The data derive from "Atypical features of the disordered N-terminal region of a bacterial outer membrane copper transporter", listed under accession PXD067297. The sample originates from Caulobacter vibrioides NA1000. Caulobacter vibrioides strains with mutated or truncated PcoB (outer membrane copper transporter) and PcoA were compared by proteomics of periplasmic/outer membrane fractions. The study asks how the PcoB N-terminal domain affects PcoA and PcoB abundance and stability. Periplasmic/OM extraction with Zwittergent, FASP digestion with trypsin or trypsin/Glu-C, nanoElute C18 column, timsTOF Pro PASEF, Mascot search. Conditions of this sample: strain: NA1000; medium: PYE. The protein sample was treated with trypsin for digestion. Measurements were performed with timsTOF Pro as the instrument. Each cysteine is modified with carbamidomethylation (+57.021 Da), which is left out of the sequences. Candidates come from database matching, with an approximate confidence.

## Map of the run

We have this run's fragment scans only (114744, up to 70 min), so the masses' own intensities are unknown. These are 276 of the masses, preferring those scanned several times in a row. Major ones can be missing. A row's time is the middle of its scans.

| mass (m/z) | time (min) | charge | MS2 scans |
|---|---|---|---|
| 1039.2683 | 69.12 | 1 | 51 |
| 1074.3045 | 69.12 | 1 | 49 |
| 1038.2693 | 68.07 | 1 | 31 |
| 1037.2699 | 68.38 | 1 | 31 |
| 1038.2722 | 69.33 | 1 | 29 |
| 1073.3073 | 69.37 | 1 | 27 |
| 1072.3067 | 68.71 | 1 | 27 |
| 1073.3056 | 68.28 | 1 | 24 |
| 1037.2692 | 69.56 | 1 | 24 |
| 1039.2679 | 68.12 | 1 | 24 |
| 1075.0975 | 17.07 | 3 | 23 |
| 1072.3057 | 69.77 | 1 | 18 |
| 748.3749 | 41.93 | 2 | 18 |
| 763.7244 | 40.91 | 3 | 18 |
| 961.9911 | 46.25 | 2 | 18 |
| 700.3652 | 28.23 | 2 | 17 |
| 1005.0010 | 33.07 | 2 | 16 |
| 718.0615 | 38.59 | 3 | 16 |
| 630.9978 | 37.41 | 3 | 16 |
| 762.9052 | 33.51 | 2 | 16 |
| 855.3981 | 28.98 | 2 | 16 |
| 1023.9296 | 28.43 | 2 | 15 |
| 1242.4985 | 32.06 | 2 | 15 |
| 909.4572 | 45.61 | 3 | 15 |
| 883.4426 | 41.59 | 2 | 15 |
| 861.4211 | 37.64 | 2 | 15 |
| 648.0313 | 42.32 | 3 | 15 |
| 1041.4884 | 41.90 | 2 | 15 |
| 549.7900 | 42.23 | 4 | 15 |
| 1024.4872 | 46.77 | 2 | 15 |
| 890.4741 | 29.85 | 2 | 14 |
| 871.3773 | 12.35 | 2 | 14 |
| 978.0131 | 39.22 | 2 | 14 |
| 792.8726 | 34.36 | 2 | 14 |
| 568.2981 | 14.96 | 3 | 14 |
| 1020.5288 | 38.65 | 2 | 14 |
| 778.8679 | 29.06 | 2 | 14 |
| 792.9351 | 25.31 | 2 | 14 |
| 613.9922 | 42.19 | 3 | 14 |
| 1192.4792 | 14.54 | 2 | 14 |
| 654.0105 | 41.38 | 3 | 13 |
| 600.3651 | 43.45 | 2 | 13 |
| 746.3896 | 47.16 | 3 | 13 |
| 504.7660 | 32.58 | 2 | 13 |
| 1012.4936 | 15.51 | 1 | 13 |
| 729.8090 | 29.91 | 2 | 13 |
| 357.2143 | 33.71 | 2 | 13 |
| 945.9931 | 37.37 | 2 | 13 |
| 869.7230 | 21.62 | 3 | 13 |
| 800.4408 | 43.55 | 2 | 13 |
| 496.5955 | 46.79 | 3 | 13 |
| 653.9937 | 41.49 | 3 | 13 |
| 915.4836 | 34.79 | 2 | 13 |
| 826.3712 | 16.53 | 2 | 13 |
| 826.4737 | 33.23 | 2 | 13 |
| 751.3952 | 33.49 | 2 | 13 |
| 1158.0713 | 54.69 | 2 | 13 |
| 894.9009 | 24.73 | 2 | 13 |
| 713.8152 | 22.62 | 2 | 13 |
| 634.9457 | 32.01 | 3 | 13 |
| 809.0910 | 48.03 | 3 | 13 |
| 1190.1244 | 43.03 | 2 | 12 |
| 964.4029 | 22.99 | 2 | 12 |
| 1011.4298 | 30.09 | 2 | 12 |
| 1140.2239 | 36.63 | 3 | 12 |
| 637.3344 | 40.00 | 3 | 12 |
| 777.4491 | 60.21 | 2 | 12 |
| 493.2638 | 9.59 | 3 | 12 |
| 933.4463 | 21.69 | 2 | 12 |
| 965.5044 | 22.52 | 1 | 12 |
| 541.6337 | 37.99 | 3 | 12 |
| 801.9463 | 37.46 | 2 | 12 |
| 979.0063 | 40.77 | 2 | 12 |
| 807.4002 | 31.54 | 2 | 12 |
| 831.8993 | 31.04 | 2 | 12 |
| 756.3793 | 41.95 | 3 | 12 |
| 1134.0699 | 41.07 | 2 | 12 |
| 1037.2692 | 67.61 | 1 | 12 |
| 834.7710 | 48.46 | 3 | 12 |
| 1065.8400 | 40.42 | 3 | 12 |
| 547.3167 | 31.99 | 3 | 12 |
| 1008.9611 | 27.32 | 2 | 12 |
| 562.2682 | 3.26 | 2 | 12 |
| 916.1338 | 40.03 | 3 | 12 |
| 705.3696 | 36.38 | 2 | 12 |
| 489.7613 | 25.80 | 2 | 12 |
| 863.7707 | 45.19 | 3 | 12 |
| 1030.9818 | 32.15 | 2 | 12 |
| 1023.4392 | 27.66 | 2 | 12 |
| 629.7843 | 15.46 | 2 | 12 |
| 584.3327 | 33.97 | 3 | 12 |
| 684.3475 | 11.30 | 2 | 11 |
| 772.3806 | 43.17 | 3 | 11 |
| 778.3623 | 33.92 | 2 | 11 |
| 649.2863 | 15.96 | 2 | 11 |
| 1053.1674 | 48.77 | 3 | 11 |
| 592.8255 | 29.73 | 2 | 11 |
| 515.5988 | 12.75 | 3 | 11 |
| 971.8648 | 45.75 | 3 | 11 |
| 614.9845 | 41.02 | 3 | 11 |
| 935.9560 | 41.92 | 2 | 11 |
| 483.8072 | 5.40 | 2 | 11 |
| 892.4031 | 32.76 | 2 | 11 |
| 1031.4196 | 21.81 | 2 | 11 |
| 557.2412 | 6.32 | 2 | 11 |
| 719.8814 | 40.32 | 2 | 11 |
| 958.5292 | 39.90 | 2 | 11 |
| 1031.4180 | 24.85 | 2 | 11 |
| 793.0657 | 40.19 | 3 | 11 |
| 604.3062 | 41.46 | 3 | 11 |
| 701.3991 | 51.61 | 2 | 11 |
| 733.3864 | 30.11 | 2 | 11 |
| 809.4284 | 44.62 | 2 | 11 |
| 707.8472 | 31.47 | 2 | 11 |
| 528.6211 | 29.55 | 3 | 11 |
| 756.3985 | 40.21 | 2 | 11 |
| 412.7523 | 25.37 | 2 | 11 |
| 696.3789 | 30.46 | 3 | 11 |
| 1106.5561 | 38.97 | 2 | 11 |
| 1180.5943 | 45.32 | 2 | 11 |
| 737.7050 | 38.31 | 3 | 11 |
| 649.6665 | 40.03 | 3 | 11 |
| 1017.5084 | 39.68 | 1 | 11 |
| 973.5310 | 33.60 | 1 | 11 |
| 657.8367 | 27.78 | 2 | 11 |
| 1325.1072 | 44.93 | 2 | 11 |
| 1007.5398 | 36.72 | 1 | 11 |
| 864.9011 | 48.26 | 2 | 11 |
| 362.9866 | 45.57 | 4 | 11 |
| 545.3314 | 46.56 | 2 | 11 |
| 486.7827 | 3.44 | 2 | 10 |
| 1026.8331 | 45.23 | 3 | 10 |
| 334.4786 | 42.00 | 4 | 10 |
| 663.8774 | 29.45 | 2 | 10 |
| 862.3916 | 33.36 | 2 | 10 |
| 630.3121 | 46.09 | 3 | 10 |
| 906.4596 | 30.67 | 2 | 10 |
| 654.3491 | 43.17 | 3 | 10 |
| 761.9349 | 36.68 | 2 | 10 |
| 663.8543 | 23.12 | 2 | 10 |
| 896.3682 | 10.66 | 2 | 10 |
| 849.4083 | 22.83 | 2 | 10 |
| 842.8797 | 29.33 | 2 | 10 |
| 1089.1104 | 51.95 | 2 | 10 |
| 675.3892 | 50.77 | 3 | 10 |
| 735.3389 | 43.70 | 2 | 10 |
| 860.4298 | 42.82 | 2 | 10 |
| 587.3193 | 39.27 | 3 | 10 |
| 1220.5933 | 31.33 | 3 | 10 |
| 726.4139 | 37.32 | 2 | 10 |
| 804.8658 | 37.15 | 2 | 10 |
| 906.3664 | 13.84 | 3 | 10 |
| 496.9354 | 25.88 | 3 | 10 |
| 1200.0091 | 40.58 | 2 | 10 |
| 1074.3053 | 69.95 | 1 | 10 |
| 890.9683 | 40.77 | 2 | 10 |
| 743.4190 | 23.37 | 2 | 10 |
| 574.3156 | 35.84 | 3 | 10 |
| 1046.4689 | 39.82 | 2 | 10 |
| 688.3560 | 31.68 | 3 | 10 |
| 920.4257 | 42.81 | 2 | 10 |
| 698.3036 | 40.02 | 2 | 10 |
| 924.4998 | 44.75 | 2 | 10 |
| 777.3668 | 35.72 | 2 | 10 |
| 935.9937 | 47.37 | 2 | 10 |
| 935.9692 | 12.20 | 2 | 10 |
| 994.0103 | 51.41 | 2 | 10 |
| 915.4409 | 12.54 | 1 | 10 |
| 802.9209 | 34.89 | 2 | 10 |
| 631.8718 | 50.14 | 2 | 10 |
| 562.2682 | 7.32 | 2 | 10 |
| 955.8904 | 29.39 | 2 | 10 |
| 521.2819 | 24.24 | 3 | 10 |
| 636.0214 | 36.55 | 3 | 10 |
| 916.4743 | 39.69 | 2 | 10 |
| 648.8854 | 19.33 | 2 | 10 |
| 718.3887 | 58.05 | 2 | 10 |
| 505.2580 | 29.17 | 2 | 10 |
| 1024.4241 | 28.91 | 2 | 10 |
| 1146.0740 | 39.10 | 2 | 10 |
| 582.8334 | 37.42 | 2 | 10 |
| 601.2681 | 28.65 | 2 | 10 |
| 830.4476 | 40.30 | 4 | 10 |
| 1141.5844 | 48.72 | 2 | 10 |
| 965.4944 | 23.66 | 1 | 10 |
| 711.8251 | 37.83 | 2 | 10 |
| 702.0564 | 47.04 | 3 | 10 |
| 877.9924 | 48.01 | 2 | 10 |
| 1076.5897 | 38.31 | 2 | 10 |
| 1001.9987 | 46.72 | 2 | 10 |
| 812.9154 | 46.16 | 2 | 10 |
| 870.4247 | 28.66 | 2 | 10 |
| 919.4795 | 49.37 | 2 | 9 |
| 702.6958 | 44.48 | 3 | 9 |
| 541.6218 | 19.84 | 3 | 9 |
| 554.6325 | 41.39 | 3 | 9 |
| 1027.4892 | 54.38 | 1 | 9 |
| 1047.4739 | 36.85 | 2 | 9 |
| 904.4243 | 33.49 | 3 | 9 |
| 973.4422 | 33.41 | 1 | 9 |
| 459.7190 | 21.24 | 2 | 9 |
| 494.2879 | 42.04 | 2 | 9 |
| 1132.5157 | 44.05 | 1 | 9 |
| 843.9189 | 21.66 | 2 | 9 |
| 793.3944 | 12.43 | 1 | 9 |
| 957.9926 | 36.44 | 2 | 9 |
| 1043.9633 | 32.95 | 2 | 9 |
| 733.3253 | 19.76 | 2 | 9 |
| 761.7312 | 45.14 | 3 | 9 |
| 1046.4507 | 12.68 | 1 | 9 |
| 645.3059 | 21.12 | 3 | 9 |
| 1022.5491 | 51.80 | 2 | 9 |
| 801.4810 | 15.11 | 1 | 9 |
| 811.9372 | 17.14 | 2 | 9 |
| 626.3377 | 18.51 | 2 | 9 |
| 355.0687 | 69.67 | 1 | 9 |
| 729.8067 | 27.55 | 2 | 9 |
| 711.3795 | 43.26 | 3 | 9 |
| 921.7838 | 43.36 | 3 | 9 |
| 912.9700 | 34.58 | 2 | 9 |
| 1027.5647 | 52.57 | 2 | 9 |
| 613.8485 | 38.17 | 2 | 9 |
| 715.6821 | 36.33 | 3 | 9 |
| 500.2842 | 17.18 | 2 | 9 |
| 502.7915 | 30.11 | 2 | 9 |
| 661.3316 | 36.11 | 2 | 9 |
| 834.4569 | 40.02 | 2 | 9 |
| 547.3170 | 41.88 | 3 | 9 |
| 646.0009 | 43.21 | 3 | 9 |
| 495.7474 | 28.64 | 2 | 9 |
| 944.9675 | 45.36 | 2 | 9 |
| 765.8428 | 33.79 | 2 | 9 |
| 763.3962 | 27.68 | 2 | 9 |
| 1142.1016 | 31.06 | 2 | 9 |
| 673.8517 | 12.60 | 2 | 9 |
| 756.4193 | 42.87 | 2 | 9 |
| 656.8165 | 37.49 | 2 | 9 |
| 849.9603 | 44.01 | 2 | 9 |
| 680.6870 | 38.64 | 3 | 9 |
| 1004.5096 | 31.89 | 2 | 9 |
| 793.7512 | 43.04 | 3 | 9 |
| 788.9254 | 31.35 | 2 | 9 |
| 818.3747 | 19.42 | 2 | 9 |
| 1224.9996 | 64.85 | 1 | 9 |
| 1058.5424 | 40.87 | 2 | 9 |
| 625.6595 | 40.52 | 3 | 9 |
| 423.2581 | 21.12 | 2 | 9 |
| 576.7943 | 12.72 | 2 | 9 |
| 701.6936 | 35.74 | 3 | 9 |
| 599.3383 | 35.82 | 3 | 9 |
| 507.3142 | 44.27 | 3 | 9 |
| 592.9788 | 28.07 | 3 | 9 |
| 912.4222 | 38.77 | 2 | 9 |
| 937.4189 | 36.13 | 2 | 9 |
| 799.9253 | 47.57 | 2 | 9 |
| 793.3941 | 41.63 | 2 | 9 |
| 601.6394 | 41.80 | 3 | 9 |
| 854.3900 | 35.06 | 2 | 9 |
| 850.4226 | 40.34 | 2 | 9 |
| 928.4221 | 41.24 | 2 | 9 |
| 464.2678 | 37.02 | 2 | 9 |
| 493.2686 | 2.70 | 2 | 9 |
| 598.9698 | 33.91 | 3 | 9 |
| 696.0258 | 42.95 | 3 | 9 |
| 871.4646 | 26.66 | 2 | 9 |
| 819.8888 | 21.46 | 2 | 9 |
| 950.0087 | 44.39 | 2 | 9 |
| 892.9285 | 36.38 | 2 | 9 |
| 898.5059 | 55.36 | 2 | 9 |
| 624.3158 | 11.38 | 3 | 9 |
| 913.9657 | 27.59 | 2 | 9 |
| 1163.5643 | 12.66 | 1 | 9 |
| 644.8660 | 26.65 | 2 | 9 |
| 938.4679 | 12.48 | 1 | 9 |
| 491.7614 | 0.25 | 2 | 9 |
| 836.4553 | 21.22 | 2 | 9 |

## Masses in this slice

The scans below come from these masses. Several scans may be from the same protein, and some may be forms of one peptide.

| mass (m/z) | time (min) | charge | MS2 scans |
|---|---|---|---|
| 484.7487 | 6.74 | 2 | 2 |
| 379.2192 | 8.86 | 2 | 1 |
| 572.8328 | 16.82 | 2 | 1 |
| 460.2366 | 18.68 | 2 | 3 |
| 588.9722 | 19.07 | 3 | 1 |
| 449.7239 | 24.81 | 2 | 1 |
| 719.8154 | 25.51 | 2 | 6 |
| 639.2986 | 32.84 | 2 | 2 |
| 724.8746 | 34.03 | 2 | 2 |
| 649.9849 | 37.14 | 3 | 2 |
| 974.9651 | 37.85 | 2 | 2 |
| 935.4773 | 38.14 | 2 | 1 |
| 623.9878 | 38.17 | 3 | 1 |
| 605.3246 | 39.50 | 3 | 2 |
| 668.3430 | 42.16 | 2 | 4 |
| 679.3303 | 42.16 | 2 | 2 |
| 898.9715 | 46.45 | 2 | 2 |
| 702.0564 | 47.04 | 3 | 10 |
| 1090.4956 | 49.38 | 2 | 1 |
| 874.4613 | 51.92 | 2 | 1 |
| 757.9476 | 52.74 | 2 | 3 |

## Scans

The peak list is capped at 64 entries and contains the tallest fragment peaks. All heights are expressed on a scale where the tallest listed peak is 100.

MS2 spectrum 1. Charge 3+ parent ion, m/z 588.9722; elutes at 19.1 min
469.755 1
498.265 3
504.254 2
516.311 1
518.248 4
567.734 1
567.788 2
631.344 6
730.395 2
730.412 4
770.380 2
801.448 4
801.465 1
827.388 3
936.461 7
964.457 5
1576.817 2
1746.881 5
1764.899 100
Matched peaks: 516.311 [y4] | 631.344 [y5 +D] | 730.412 [y6 +V] | 801.448 [y7 +A] | 469.755 [y8(2+) +H] | 498.265 [y9(2+) +G] | 1576.817 [y14] | 770.380 [b7] | 827.388 [b8 +G] | 964.457 [b9 +H] | 518.248 [b10(2+) +A] | 567.788 [b11(2+) +V] | 936.461 [a9] | 1764.899 [precursor]
Candidate sequences:
- TSQRPAEGHAVDELVR | 90%

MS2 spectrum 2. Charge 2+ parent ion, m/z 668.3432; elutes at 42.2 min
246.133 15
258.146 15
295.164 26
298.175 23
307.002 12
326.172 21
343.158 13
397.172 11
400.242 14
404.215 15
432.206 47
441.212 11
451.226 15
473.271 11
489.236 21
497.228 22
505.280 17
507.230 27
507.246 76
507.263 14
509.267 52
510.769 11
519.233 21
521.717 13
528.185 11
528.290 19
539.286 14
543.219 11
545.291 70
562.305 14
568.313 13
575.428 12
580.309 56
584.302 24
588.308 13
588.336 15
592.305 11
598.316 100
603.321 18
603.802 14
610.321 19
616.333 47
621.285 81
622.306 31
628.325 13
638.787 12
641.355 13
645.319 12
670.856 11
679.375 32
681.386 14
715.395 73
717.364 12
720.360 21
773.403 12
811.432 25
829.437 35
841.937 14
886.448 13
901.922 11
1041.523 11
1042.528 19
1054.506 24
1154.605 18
Matched peaks: 295.164 [y2 +LY] | 507.246 [y4 +PD] | 621.285 [y5 +N] | 720.360 [y6 +V] | 432.206 [b5] | 545.291 [b6 +L] | 616.333 [b7 +A] | 715.395 [b8 +V] | 829.437 [b9 +N] | 1041.523 [b11 +PD] | 1154.605 [b12 +L] | 489.236 [y4-18] | 343.158 [b4-18] | 598.316 [b7-18] | 811.432 [b9-18] | 404.215 [a5] | 588.336 [a7] | 326.172 [internal-PDL]
Candidate sequences:
- STTAALAVNPDLY | 99%

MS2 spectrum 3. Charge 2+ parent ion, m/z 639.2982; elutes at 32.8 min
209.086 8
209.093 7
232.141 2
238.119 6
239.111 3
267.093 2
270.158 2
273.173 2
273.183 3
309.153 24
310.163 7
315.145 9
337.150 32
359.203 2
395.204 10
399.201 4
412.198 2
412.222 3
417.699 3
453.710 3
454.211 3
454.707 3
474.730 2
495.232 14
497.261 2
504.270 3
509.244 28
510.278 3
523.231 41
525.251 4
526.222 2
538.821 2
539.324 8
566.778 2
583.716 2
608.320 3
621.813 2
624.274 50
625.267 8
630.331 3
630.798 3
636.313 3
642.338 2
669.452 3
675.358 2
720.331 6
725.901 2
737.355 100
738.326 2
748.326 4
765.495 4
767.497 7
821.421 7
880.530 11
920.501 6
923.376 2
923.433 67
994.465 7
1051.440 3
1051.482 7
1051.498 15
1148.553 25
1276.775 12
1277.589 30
Matched peaks: 232.141 [y2 +GR] | 395.204 [y3 +Y] | 509.244 [y4 +N] | 624.274 [y5 +D] | 737.355 [y6 +L] | 923.433 [y7 +W] | 994.465 [y8 +A] | 1051.498 [y9 +G] | 1148.553 [y10 +P] | 720.331 [y6-17] | 453.710 [y7-17(2+)] | 209.093 [b2-18] | 337.150 [b4-18] | 523.231 [b5-18] | 636.313 [b6-18] | 630.798 [precursor-17(2+)] | 1277.589 [precursor] | 315.145 [internal-GAW] | 412.198 [internal-PGAW] | 454.211 [y7-17(2+) isotope]
Candidate sequences:
- EPGAWLDNYGR | 99%

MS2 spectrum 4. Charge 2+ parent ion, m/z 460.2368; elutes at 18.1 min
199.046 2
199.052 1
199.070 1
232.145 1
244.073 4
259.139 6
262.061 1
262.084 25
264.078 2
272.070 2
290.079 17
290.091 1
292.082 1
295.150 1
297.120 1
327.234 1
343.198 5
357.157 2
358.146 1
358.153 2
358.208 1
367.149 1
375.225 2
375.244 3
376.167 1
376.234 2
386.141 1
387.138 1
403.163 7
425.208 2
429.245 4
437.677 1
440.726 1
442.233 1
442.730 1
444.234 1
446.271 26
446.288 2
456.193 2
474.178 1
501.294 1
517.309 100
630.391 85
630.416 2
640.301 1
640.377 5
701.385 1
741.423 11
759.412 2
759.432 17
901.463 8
Matched peaks: 446.271 [y4] | 517.309 [y5 +A] | 630.391 [y6 +I] | 759.432 [y7 +E] | 290.079 [b2 +CE] | 403.163 [b3 +I] | 259.139 [y2-17] | 358.208 [y3-17] | 429.245 [y4-17] | 741.423 [y7-18] | 272.070 [b2-18] | 456.193 [b4-18] | 262.084 [a2] | 343.198 [internal-AAVT]
Candidate sequences:
- CEIAAVTR | 99%

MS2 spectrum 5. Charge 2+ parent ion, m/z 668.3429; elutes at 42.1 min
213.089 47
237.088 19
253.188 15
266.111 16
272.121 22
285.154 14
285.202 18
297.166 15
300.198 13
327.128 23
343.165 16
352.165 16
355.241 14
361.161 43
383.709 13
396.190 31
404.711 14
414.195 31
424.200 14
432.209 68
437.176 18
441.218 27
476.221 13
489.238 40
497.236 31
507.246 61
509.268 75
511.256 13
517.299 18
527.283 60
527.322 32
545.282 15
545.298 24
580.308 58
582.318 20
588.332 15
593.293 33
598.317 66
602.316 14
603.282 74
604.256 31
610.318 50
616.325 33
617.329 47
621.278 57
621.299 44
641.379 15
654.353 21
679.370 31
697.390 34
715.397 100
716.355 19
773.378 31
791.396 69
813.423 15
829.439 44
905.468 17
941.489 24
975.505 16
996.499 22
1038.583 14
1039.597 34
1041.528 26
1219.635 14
Same precursor as scan 2 and at about the same time. Shared peaks include that scan's b5, b6, b7, b8, b9, b11, y4 and y5.
Matched peaks: 507.246 [y4] | 621.278 [y5 +N] | 791.396 [y7 +AV] | 975.505 [y9 +AL] | 432.209 [b5] | 545.298 [b6 +L] | 616.325 [b7 +A] | 715.397 [b8 +V] | 829.439 [b9 +N] | 1041.528 [b11 +PD] | 489.238 [y4-18] | 603.282 [y5-18] | 604.256 [y5-17] | 773.378 [y7-18] | 272.121 [b3-18] | 343.165 [b4-18] | 414.195 [b5-18] | 527.283 [b6-18] | 598.317 [b7-18] | 697.390 [b8-18] | 517.299 [a6] | 588.332 [a7] | 285.154 [internal-AVN] | 327.128 [internal-NPD]
Candidate sequences:
- STTAALAVNPDLY | 99%

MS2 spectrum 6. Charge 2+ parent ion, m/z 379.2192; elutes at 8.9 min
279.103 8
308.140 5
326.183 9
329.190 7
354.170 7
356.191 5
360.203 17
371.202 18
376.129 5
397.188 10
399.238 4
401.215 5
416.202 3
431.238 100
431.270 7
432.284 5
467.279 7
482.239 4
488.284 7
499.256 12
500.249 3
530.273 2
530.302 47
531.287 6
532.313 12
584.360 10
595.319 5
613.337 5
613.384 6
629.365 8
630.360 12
Matched peaks: 360.203 [y3 +NAR] | 431.238 [y4 +A] | 530.302 [y5 +V] | 629.365 [y6 +V] | 356.191 [internal-VANA]
Candidate sequences:
- QVVANAR | 80%
- another sequence or form | 20%

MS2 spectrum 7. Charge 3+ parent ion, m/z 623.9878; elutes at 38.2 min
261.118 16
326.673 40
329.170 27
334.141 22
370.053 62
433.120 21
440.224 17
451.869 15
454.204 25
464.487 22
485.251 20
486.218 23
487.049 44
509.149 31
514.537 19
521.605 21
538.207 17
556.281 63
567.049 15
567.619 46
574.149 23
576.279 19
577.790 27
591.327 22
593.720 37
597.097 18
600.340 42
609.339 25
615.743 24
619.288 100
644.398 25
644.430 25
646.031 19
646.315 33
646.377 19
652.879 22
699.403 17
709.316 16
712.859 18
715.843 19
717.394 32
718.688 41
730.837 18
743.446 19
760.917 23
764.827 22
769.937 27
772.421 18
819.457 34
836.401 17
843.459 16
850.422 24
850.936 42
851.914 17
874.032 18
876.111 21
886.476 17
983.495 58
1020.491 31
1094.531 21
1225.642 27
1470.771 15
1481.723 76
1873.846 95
Matched peaks: 326.673 [y5(2+)] | 983.495 [y8 +PSF] | 556.281 [y9(2+) +Q] | 712.859 [y12(2+) +EAL] | 1481.723 [y13 +G] | 850.422 [y15(2+) +AF] | 646.315 [b7] | 1094.531 [y9-17]
Candidate sequences:
- AVAFGEALQPSFKDYAR | 90%

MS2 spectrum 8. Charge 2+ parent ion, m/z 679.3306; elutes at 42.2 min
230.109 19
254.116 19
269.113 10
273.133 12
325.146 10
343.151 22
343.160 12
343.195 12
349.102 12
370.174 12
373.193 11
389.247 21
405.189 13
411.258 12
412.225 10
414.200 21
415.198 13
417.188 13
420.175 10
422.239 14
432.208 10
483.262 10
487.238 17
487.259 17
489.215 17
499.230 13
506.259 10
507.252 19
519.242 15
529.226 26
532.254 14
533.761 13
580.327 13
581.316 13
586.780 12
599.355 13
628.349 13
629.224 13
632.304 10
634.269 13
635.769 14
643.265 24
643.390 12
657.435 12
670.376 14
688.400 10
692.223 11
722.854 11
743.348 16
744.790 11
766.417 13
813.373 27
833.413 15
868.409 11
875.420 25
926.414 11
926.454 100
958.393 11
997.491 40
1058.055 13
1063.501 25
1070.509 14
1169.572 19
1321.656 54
Against scan 2, this peptide measures about 21.97 Da heavier. The peaks in common include that scan's b5. Moved by the same mass: that scan's b11 to 1063.501, y4 to 529.226, y5 to 643.265.
Matched peaks: 529.226 [y4] | 643.265 [y5 +N] | 813.373 [y7 +AV] | 926.454 [y8 +L] | 997.491 [y9 +A] | 1169.572 [y11 +TA] | 432.208 [b5] | 1063.501 [b11] | 343.160 [b4-18] | 414.200 [b5-18]
Candidate sequences:
- STTAALAVNPDLY with a sodium ion in place of a proton (+21.982 Da) (unlocalised) | 90%

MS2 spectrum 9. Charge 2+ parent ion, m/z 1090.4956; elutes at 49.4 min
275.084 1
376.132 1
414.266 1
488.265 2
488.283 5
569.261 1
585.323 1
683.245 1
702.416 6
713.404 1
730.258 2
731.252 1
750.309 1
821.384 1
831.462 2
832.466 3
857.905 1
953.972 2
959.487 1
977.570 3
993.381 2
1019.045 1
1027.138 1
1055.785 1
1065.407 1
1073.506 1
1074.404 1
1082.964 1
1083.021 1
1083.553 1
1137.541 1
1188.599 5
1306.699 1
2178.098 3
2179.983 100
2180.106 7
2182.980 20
Matched peaks: 488.283 [y4] | 702.416 [y6 +TI] | 831.462 [y7 +E] | 1188.599 [y10 +DEI] | 730.258 [b6] | 2179.983 [precursor]
Candidate sequences:
- YYGGCEYVDEIETIAIER | 90%

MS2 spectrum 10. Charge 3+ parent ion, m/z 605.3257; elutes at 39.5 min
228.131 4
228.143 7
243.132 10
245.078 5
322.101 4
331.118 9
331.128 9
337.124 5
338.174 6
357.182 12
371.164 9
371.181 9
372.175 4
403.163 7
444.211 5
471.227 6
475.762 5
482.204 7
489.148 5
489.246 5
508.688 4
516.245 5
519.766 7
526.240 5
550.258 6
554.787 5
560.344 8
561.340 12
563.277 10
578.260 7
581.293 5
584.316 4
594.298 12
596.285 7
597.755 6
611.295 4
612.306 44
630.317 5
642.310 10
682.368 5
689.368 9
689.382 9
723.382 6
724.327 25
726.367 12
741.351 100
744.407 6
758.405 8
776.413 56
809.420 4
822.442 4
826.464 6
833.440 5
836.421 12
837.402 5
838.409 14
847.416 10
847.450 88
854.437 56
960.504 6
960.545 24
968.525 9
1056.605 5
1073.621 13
Matched peaks: 560.344 [y5] | 689.382 [y6 +E] | 776.413 [y7 +S] | 847.450 [y8 +A] | 960.545 [y9 +I] | 1073.621 [y10 +L] | 371.164 [b3 +QQN] | 612.306 [b5 +QI] | 741.351 [b6 +E] | 854.437 [b7 +L] | 758.405 [y7-18] | 1056.605 [y10-17] | 482.204 [b4-17] | 594.298 [b5-18] | 724.327 [b6-17] | 836.421 [b7-18] | 837.402 [b7-17] | 584.316 [a5] | 243.132 [internal-IE] | 444.211 [internal-SENI]
Candidate sequences:
- QQNQIELIASENIVSK | 99%

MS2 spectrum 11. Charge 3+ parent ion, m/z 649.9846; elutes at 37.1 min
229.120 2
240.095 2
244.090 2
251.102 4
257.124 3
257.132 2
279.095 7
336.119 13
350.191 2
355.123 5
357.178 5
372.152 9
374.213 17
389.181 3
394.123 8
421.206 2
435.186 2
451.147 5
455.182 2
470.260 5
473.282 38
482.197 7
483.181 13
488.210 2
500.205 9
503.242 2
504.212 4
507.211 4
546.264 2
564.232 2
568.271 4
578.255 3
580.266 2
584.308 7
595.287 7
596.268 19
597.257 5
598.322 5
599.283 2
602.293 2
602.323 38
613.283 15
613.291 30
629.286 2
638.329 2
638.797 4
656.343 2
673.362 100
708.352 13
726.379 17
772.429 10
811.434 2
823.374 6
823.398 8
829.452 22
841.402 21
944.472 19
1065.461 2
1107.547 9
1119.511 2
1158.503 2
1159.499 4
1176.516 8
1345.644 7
Matched peaks: 374.213 [y3 +AQR] | 473.282 [y4 +V] | 602.323 [y5 +E] | 673.362 [y6 +A] | 772.429 [y7 +V] | 829.452 [y8 +G] | 944.472 [y9 +D] | 1107.547 [y10 +Y] | 257.124 [b2 +QQ] | 372.152 [b3 +D] | 500.205 [b4 +Q] | 613.291 [b5 +L] | 726.379 [b6 +I] | 841.402 [b7 +D] | 1176.516 [b10 +YDG] | 584.308 [y5-18] | 656.343 [y6-17] | 811.434 [y8-18] | 240.095 [b2-17] | 355.123 [b3-17] | 482.197 [b4-18] | 483.181 [b4-17] | 595.287 [b5-18] | 596.268 [b5-17] | 823.398 [b7-18] | 1158.503 [b10-18] | 1159.499 [b10-17] | 229.120 [internal-ID] | 244.090 [internal-QD] | 251.102 [internal-DY-28] | 279.095 [internal-DY] | 336.119 [internal-YDG] | 357.178 [internal-DQL] | 394.123 [internal-DYD] | 435.186 [internal-YDGV] | 451.147 [internal-DYDG] | 470.260 [internal-DQLI] | 507.211 [internal-IDYD]
Candidate sequences:
- QQDQLIDYDGVAEVAQR | 99%

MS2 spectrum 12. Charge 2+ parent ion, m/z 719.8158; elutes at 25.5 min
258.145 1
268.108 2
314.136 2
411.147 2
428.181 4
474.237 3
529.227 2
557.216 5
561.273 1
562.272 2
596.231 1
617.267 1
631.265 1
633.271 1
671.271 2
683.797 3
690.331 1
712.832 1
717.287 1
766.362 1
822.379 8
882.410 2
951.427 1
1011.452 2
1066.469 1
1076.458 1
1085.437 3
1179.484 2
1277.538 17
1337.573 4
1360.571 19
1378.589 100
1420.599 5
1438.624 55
Matched peaks: no assignments
Candidate sequences: unknown

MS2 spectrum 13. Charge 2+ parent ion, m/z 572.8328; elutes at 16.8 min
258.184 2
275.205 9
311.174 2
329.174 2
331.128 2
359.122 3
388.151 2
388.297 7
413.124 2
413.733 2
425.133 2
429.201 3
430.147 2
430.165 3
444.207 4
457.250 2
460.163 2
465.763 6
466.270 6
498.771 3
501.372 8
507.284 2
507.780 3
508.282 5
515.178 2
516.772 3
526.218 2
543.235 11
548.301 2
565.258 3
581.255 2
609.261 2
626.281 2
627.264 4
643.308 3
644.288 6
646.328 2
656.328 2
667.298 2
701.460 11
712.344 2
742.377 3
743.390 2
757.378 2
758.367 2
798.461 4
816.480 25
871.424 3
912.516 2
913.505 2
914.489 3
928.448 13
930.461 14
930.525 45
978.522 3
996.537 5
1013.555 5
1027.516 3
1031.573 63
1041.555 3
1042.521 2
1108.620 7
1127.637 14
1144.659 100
Matched peaks: 275.205 [y2 +KK] | 388.297 [y3 +I] | 501.372 [y4 +I] | 701.460 [y6 +EA] | 816.480 [y7 +D] | 930.525 [y8 +N] | 465.763 [y8(2+)] | 1031.573 [y9 +T] | 444.207 [b4] | 644.288 [b6 +EA] | 757.378 [b7 +I] | 258.184 [y2-17] | 798.461 [y7-18] | 912.516 [y8-18] | 913.505 [y8-17] | 457.250 [y8-17(2+)] | 1013.555 [y9-18] | 507.284 [y9-18(2+)] | 507.780 [y9-17(2+)] | 311.174 [b3-18] | 626.281 [b6-18] | 627.264 [b6-17] | 1144.659 [precursor] | 359.122 [internal-NDE]
Candidate sequences:
- LTNDEAIIKK | 99%

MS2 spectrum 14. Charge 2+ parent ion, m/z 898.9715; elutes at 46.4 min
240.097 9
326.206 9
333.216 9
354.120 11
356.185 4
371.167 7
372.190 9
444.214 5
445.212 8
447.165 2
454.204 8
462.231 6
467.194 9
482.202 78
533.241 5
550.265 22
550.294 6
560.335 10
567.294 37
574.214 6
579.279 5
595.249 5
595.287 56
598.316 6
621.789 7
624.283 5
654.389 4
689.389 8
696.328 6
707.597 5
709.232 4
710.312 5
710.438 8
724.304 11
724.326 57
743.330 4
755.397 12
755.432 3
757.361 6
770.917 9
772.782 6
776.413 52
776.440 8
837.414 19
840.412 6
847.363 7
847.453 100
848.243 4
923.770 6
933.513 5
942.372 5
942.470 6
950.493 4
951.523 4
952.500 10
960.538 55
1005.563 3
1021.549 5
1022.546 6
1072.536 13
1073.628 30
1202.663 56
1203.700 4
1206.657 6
Relative to scan 10, this peptide measures about 17.03 Da lighter. The peaks in common include scan 10's y5, y6, y7, y8, y9 and y10. Moved by the same mass: that scan's b5 to 595.287, b6 to 724.326, b7 to 837.414.
Matched peaks: 333.216 [y3 +VSK] | 560.335 [y5 +NI] | 689.389 [y6 +E] | 776.413 [y7 +S] | 847.453 [y8 +A] | 960.538 [y9 +I] | 1073.628 [y10 +L] | 1202.663 [y11 +E] | 240.097 [b2 +(-17.03)-QQ] | 482.202 [b4 +NQ] | 595.287 [b5 +I] | 724.326 [b6 +E] | 837.414 [b7 +L] | 950.493 [b8 +I] | 1021.549 [b9 +A] | 770.917 [y14-17(2+)] | 454.204 [a4] | 696.328 [a6] | 371.167 [internal-QNQ] | 1022.546 [b9 isotope]
Candidate sequences:
- (-17.03)-QQNQIELIASENIVSK | 99%

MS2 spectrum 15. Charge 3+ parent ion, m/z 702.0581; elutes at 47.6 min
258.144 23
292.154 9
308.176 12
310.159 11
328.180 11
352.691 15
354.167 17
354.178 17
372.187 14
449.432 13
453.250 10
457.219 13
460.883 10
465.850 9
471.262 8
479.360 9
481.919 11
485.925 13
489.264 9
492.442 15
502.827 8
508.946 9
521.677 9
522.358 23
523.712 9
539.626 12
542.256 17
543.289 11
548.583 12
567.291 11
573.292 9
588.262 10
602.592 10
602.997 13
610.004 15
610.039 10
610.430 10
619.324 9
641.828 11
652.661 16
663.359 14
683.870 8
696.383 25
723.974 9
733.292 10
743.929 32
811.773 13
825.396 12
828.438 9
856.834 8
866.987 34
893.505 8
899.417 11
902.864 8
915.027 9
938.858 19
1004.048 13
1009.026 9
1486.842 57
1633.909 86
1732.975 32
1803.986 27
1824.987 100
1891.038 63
Matched peaks: 1486.842 [y15] | 743.929 [y15(2+)] | 1633.909 [y16 +F] | 1732.975 [y17 +V] | 866.987 [y17(2+)] | 1803.986 [y18 +A] | 1891.038 [y19 +S] | 372.187 [b4] | 471.262 [b5 +V] | 893.505 [y18-18(2+)] | 354.178 [b4-18] | 453.250 [b5-18] | 696.383 [precursor-17(3+)] | 258.144 [internal-SAV]
Candidate sequences:
- VNSAVFPGLQGGPLEHVIAAK | 90%

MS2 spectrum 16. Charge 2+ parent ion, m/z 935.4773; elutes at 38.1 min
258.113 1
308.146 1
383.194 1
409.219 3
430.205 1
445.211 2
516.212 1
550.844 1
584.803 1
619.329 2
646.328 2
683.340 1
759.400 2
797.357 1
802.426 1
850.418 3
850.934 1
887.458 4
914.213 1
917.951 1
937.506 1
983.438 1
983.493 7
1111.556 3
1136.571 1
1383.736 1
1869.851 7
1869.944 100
Same neutral mass as scan 7, at another charge and at about the same time. Recurring here: scan 7's b7, y8 and y15(2+).
Matched peaks: 409.219 [y3 +YAR] | 983.493 [y8] | 1111.556 [y9 +Q] | 850.418 [y15(2+)] | 646.328 [b7] | 759.400 [b8 +L] | 887.458 [b9 +Q] | 1869.944 [precursor]
Candidate sequences:
- AVAFGEALQPSFKDYAR | 90%

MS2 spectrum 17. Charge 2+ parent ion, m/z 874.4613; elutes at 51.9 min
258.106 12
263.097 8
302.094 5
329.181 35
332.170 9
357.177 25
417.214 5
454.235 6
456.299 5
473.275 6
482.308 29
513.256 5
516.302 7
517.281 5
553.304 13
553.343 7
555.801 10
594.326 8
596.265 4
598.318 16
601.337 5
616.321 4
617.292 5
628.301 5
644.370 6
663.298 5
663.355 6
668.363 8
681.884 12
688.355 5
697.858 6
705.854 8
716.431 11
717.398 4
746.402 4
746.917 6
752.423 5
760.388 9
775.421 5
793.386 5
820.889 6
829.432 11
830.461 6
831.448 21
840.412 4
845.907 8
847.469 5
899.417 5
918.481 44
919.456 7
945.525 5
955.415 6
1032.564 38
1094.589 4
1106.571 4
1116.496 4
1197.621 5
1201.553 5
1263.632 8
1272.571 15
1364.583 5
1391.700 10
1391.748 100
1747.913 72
Matched peaks: 516.302 [y4] | 663.355 [y5 +F] | 1032.564 [y9] | 598.318 [y10(2+) +Y] | 1391.748 [y12 +PV] | 258.106 [b3 +AGE] | 357.177 [b4 +V] | 454.235 [b5 +P] | 553.304 [b6 +V] | 829.432 [b8 +YL] | 329.181 [a4] | 1747.913 [precursor] | 473.275 [internal-PVYL] | 601.337 [internal-PVYLGA]
Candidate sequences:
- AGEVPVYLGAQFPLMR | 99%

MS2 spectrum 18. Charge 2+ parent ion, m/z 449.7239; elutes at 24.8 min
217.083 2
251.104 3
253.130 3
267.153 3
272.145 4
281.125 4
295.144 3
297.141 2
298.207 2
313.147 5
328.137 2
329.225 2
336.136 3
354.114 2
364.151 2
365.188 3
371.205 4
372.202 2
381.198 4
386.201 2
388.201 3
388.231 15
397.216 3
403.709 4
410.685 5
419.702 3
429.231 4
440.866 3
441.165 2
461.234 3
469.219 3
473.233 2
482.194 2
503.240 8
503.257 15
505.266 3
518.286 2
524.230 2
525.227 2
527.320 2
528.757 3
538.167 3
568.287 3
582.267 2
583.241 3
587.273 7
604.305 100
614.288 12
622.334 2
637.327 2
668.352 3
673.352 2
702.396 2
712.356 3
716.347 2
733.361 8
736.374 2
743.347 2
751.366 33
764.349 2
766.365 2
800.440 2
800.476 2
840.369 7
Matched peaks: 388.231 [y3 +VNR] | 503.257 [y4 +D] | 604.305 [y5 +T] | 751.366 [y6 +F] | 295.144 [b2 +FF] | 371.205 [y3-17] | 587.273 [y5-17] | 733.361 [y6-18] | 267.153 [a2] | 217.083 [internal-TD] | 364.151 [internal-FTD]
Candidate sequences:
- FFTDVNR | 99%

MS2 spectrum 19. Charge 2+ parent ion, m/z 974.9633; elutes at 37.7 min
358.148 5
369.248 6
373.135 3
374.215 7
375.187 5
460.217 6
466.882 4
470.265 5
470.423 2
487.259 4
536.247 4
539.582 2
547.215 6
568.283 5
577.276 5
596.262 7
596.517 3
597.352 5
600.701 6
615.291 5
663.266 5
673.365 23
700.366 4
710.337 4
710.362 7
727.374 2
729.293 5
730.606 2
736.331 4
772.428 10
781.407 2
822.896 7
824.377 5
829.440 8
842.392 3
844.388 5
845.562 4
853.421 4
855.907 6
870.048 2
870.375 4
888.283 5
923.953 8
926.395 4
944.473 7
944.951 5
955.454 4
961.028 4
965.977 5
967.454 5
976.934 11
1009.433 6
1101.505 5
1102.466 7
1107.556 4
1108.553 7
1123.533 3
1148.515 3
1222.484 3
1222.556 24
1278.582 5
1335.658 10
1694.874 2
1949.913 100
Against scan 11, the neutral mass is about 0.98 Da heavier. The peaks in common include that scan's y3, y6, y7, y8, y9 and y10. Shifted by that mass: scan 11's b3 to 373.135, b6 to 727.374, b7 to 842.392.
Matched peaks: 374.215 [y3 +AQR] | 673.365 [y6 +AEV] | 772.428 [y7 +V] | 829.440 [y8 +G] | 944.473 [y9 +D] | 1107.556 [y10 +Y] | 1222.556 [y11 +D] | 1335.658 [y12 +I] | 373.135 [b3 +QQ(+0.98)D] | 727.374 [b6 +QLI] | 842.392 [b7 +D] | 596.262 [b5-18] | 710.337 [b6-17] | 824.377 [b7-18] | 1102.466 [b9-18] | 965.977 [precursor-18(2+)]
Candidate sequences:
- QQ(+0.98)DQLIDYDGVAEVAQR | 50%
- Q(+0.98)QDQLIDYDGVAEVAQR | 35%
- QQDQ(+0.98)LIDYDGVAEVAQR | 10%

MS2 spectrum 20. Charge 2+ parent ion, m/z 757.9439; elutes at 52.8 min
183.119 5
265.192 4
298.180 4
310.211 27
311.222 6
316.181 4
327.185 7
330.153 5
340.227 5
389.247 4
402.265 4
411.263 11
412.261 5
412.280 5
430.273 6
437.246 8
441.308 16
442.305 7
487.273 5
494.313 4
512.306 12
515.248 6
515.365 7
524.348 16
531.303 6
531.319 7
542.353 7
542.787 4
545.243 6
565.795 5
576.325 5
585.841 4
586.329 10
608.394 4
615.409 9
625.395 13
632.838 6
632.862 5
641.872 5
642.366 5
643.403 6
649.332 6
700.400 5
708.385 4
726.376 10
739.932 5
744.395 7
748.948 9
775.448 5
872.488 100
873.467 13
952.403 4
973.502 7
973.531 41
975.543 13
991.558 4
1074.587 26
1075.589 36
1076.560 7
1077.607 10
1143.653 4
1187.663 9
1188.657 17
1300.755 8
Matched peaks: 402.265 [y4] | 531.319 [y5 +E] | 775.448 [y7 +PF] | 872.488 [y8 +P] | 973.531 [y9 +T] | 487.273 [y9(2+)] | 1074.587 [y10 +T] | 1187.663 [y11 +L] | 1300.755 [y12 +L] | 441.308 [b4] | 542.353 [b5 +T] | 643.403 [b6 +T] | 641.872 [y12-18(2+)] | 642.366 [y12-17(2+)] | 310.211 [b3-18] | 524.348 [b5-18] | 625.395 [b6-18] | 615.409 [a6] | 748.948 [precursor-18(2+)]
Candidate sequences:
- ITLLTTPPFEALAK | 99%

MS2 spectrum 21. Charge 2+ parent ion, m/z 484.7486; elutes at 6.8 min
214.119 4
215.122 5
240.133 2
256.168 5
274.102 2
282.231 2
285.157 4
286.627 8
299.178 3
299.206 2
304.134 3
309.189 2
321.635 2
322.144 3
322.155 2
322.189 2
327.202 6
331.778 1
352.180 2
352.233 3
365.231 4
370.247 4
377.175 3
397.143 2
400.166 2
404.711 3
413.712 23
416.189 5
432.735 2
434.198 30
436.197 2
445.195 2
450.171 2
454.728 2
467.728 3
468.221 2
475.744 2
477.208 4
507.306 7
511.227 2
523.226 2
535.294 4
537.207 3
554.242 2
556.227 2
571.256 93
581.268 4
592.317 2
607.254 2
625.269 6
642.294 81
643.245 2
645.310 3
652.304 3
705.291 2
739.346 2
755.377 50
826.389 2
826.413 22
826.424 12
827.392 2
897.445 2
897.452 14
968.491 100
Matched peaks: 377.175 [y3 +SDR] | 434.198 [y4 +G] | 571.256 [y5 +H] | 642.294 [y6 +A] | 755.377 [y7 +L] | 826.413 [y8 +A] | 413.712 [y8(2+)] | 897.452 [y9 +A] | 214.119 [b3 +AAA] | 327.202 [b4 +L] | 535.294 [b6 +AH] | 592.317 [b7 +G] | 416.189 [y4-18] | 625.269 [y6-17] | 309.189 [b4-18] | 299.206 [a4] | 475.744 [precursor-18(2+)] | 968.491 [precursor] | 322.189 [internal-LAH] | 397.143 [internal-HGSD]
Candidate sequences:
- AAALAHGSDR | 99%

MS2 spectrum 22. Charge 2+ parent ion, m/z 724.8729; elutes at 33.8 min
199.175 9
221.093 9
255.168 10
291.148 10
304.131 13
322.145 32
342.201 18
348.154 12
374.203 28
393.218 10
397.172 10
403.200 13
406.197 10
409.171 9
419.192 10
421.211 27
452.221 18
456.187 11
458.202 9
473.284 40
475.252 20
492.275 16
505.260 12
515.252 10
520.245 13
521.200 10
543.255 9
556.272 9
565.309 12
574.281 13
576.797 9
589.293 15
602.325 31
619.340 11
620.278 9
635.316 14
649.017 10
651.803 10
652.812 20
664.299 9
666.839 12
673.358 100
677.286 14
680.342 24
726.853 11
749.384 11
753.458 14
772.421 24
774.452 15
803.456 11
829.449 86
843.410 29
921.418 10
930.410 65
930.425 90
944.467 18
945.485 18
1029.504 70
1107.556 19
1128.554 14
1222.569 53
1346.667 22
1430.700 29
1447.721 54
Relative to scan 11, this peptide measures about 499.20 Da lighter. The peaks in common include that scan's y4, y5, y6, y7, y8, y9 and y10. Moved by the same mass: scan 11's b7 to 342.201 (b3 here).
Matched peaks: 473.284 [y4] | 602.325 [y5 +E] | 673.358 [y6 +A] | 772.421 [y7 +V] | 829.449 [y8 +G] | 944.467 [y9 +D] | 1107.556 [y10 +Y] | 1222.569 [y11 +D] | 342.201 [b3 +LID] | 505.260 [b4 +Y] | 1128.554 [b11-18]
Candidate sequences:
- LIDYDGVAEVAQR | 99%

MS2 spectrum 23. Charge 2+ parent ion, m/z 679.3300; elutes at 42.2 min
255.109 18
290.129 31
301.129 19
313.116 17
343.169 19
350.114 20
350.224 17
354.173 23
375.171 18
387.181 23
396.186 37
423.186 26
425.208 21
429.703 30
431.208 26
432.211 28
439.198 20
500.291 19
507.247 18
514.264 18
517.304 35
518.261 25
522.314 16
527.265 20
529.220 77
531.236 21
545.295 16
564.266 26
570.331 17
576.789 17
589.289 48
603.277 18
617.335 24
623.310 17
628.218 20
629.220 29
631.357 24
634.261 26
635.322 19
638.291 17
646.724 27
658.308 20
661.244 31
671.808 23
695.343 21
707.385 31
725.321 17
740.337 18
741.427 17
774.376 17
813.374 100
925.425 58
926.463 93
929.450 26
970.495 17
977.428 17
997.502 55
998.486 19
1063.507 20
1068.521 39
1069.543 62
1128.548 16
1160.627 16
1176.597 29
The same precursor as scan 8 and at about the same time. The peaks in common include that scan's b5, b11, y4, y7, y8 and y9.
Matched peaks: 529.220 [y4] | 813.374 [y7 +AVN] | 926.463 [y8 +L] | 997.502 [y9 +A] | 1068.521 [y10 +A] | 290.129 [b3 +STT] | 432.211 [b5 +AA] | 545.295 [b6 +L] | 1063.507 [b11] | 1176.597 [b12 +L] | 725.321 [y6-17]
Candidate sequences:
- STTAALAVNPDLY and a sodium ion in place of a proton (+21.982 Da), position not fixed by the fragments | 90%

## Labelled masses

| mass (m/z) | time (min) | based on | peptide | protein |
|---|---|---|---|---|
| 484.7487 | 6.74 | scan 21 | AAALAHGSDR | Fructokinase (A0A0H3CE85) |
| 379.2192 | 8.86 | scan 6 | QVVANAR (uncertain) | glyA, if the peptide is right |
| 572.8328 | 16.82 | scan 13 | LTNDEAIIKK | glyA |
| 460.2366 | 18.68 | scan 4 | CEIAAVTR | Fructokinase (A0A0H3CE85) |
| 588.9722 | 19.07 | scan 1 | TSQRPAEGHAVDELVR | Inosine-uridine nucleoside N-ribohydrolase (A0A0H3C7Y5) |
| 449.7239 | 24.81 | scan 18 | FFTDVNR | Inosine-uridine nucleoside N-ribohydrolase (A0A0H3C7Y5) |
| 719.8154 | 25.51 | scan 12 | no label | - |
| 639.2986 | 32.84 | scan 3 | EPGAWLDNYGR | cydB |
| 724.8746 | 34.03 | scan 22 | LIDYDGVAEVAQR | glyA |
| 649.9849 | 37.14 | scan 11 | QQDQLIDYDGVAEVAQR | glyA |
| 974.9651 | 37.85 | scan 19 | QQ(+0.98)DQLIDYDGVAEVAQR (site uncertain) | glyA |
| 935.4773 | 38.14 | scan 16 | AVAFGEALQPSFKDYAR | glyA |
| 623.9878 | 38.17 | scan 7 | AVAFGEALQPSFKDYAR | glyA |
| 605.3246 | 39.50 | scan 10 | QQNQIELIASENIVSK | glyA |
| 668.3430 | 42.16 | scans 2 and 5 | STTAALAVNPDLY | cydB |
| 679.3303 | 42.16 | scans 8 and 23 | STTAALAVNPDLY with a sodium ion in place of a proton (+21.982 Da) (unlocalised) | cydB |
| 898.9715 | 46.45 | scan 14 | (-17.03)-QQNQIELIASENIVSK | glyA |
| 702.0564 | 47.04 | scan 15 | VNSAVFPGLQGGPLEHVIAAK | glyA |
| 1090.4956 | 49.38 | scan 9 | YYGGCEYVDEIETIAIER | glyA |
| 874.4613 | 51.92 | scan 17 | AGEVPVYLGAQFPLMR | Inosine-uridine nucleoside N-ribohydrolase (A0A0H3C7Y5) |
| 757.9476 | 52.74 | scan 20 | ITLLTTPPFEALAK | ADP-heptose--LPS heptosyltransferase (A0A0H3C7B3) |

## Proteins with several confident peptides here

- Scans 1, 17 and 18: 3 peptides of Inosine-uridine nucleoside N-ribohydrolase (CCNA_02005, A0A0H3C7Y5). These scans cover residues 57-72, 94-109 and 216-222 of its 319 residues.
- Scans 2, 3, 5, 8 and 23: 2 peptides of Cytochrome bd-type quinol oxidase, subunit 2 cydB (cydB, A0A0H3C6L1). These scans cover residues 256-266 and 371-383 of its 383 residues.
- Scans 4 and 21: 2 peptides of Fructokinase (CCNA_03849, A0A0H3CE85). These scans cover residues 173-182 and 239-246 of its 329 residues.
- Scans 7, 9, 10, 11, 13, 14, 15, 16, 19 and 22: 7 peptides of Serine hydroxymethyltransferase (glyA, Q9A8J6). These scans cover residues 33-48, 71-88, 156-172 and 248-295 of its 429 residues. Scan 6 may belong here too.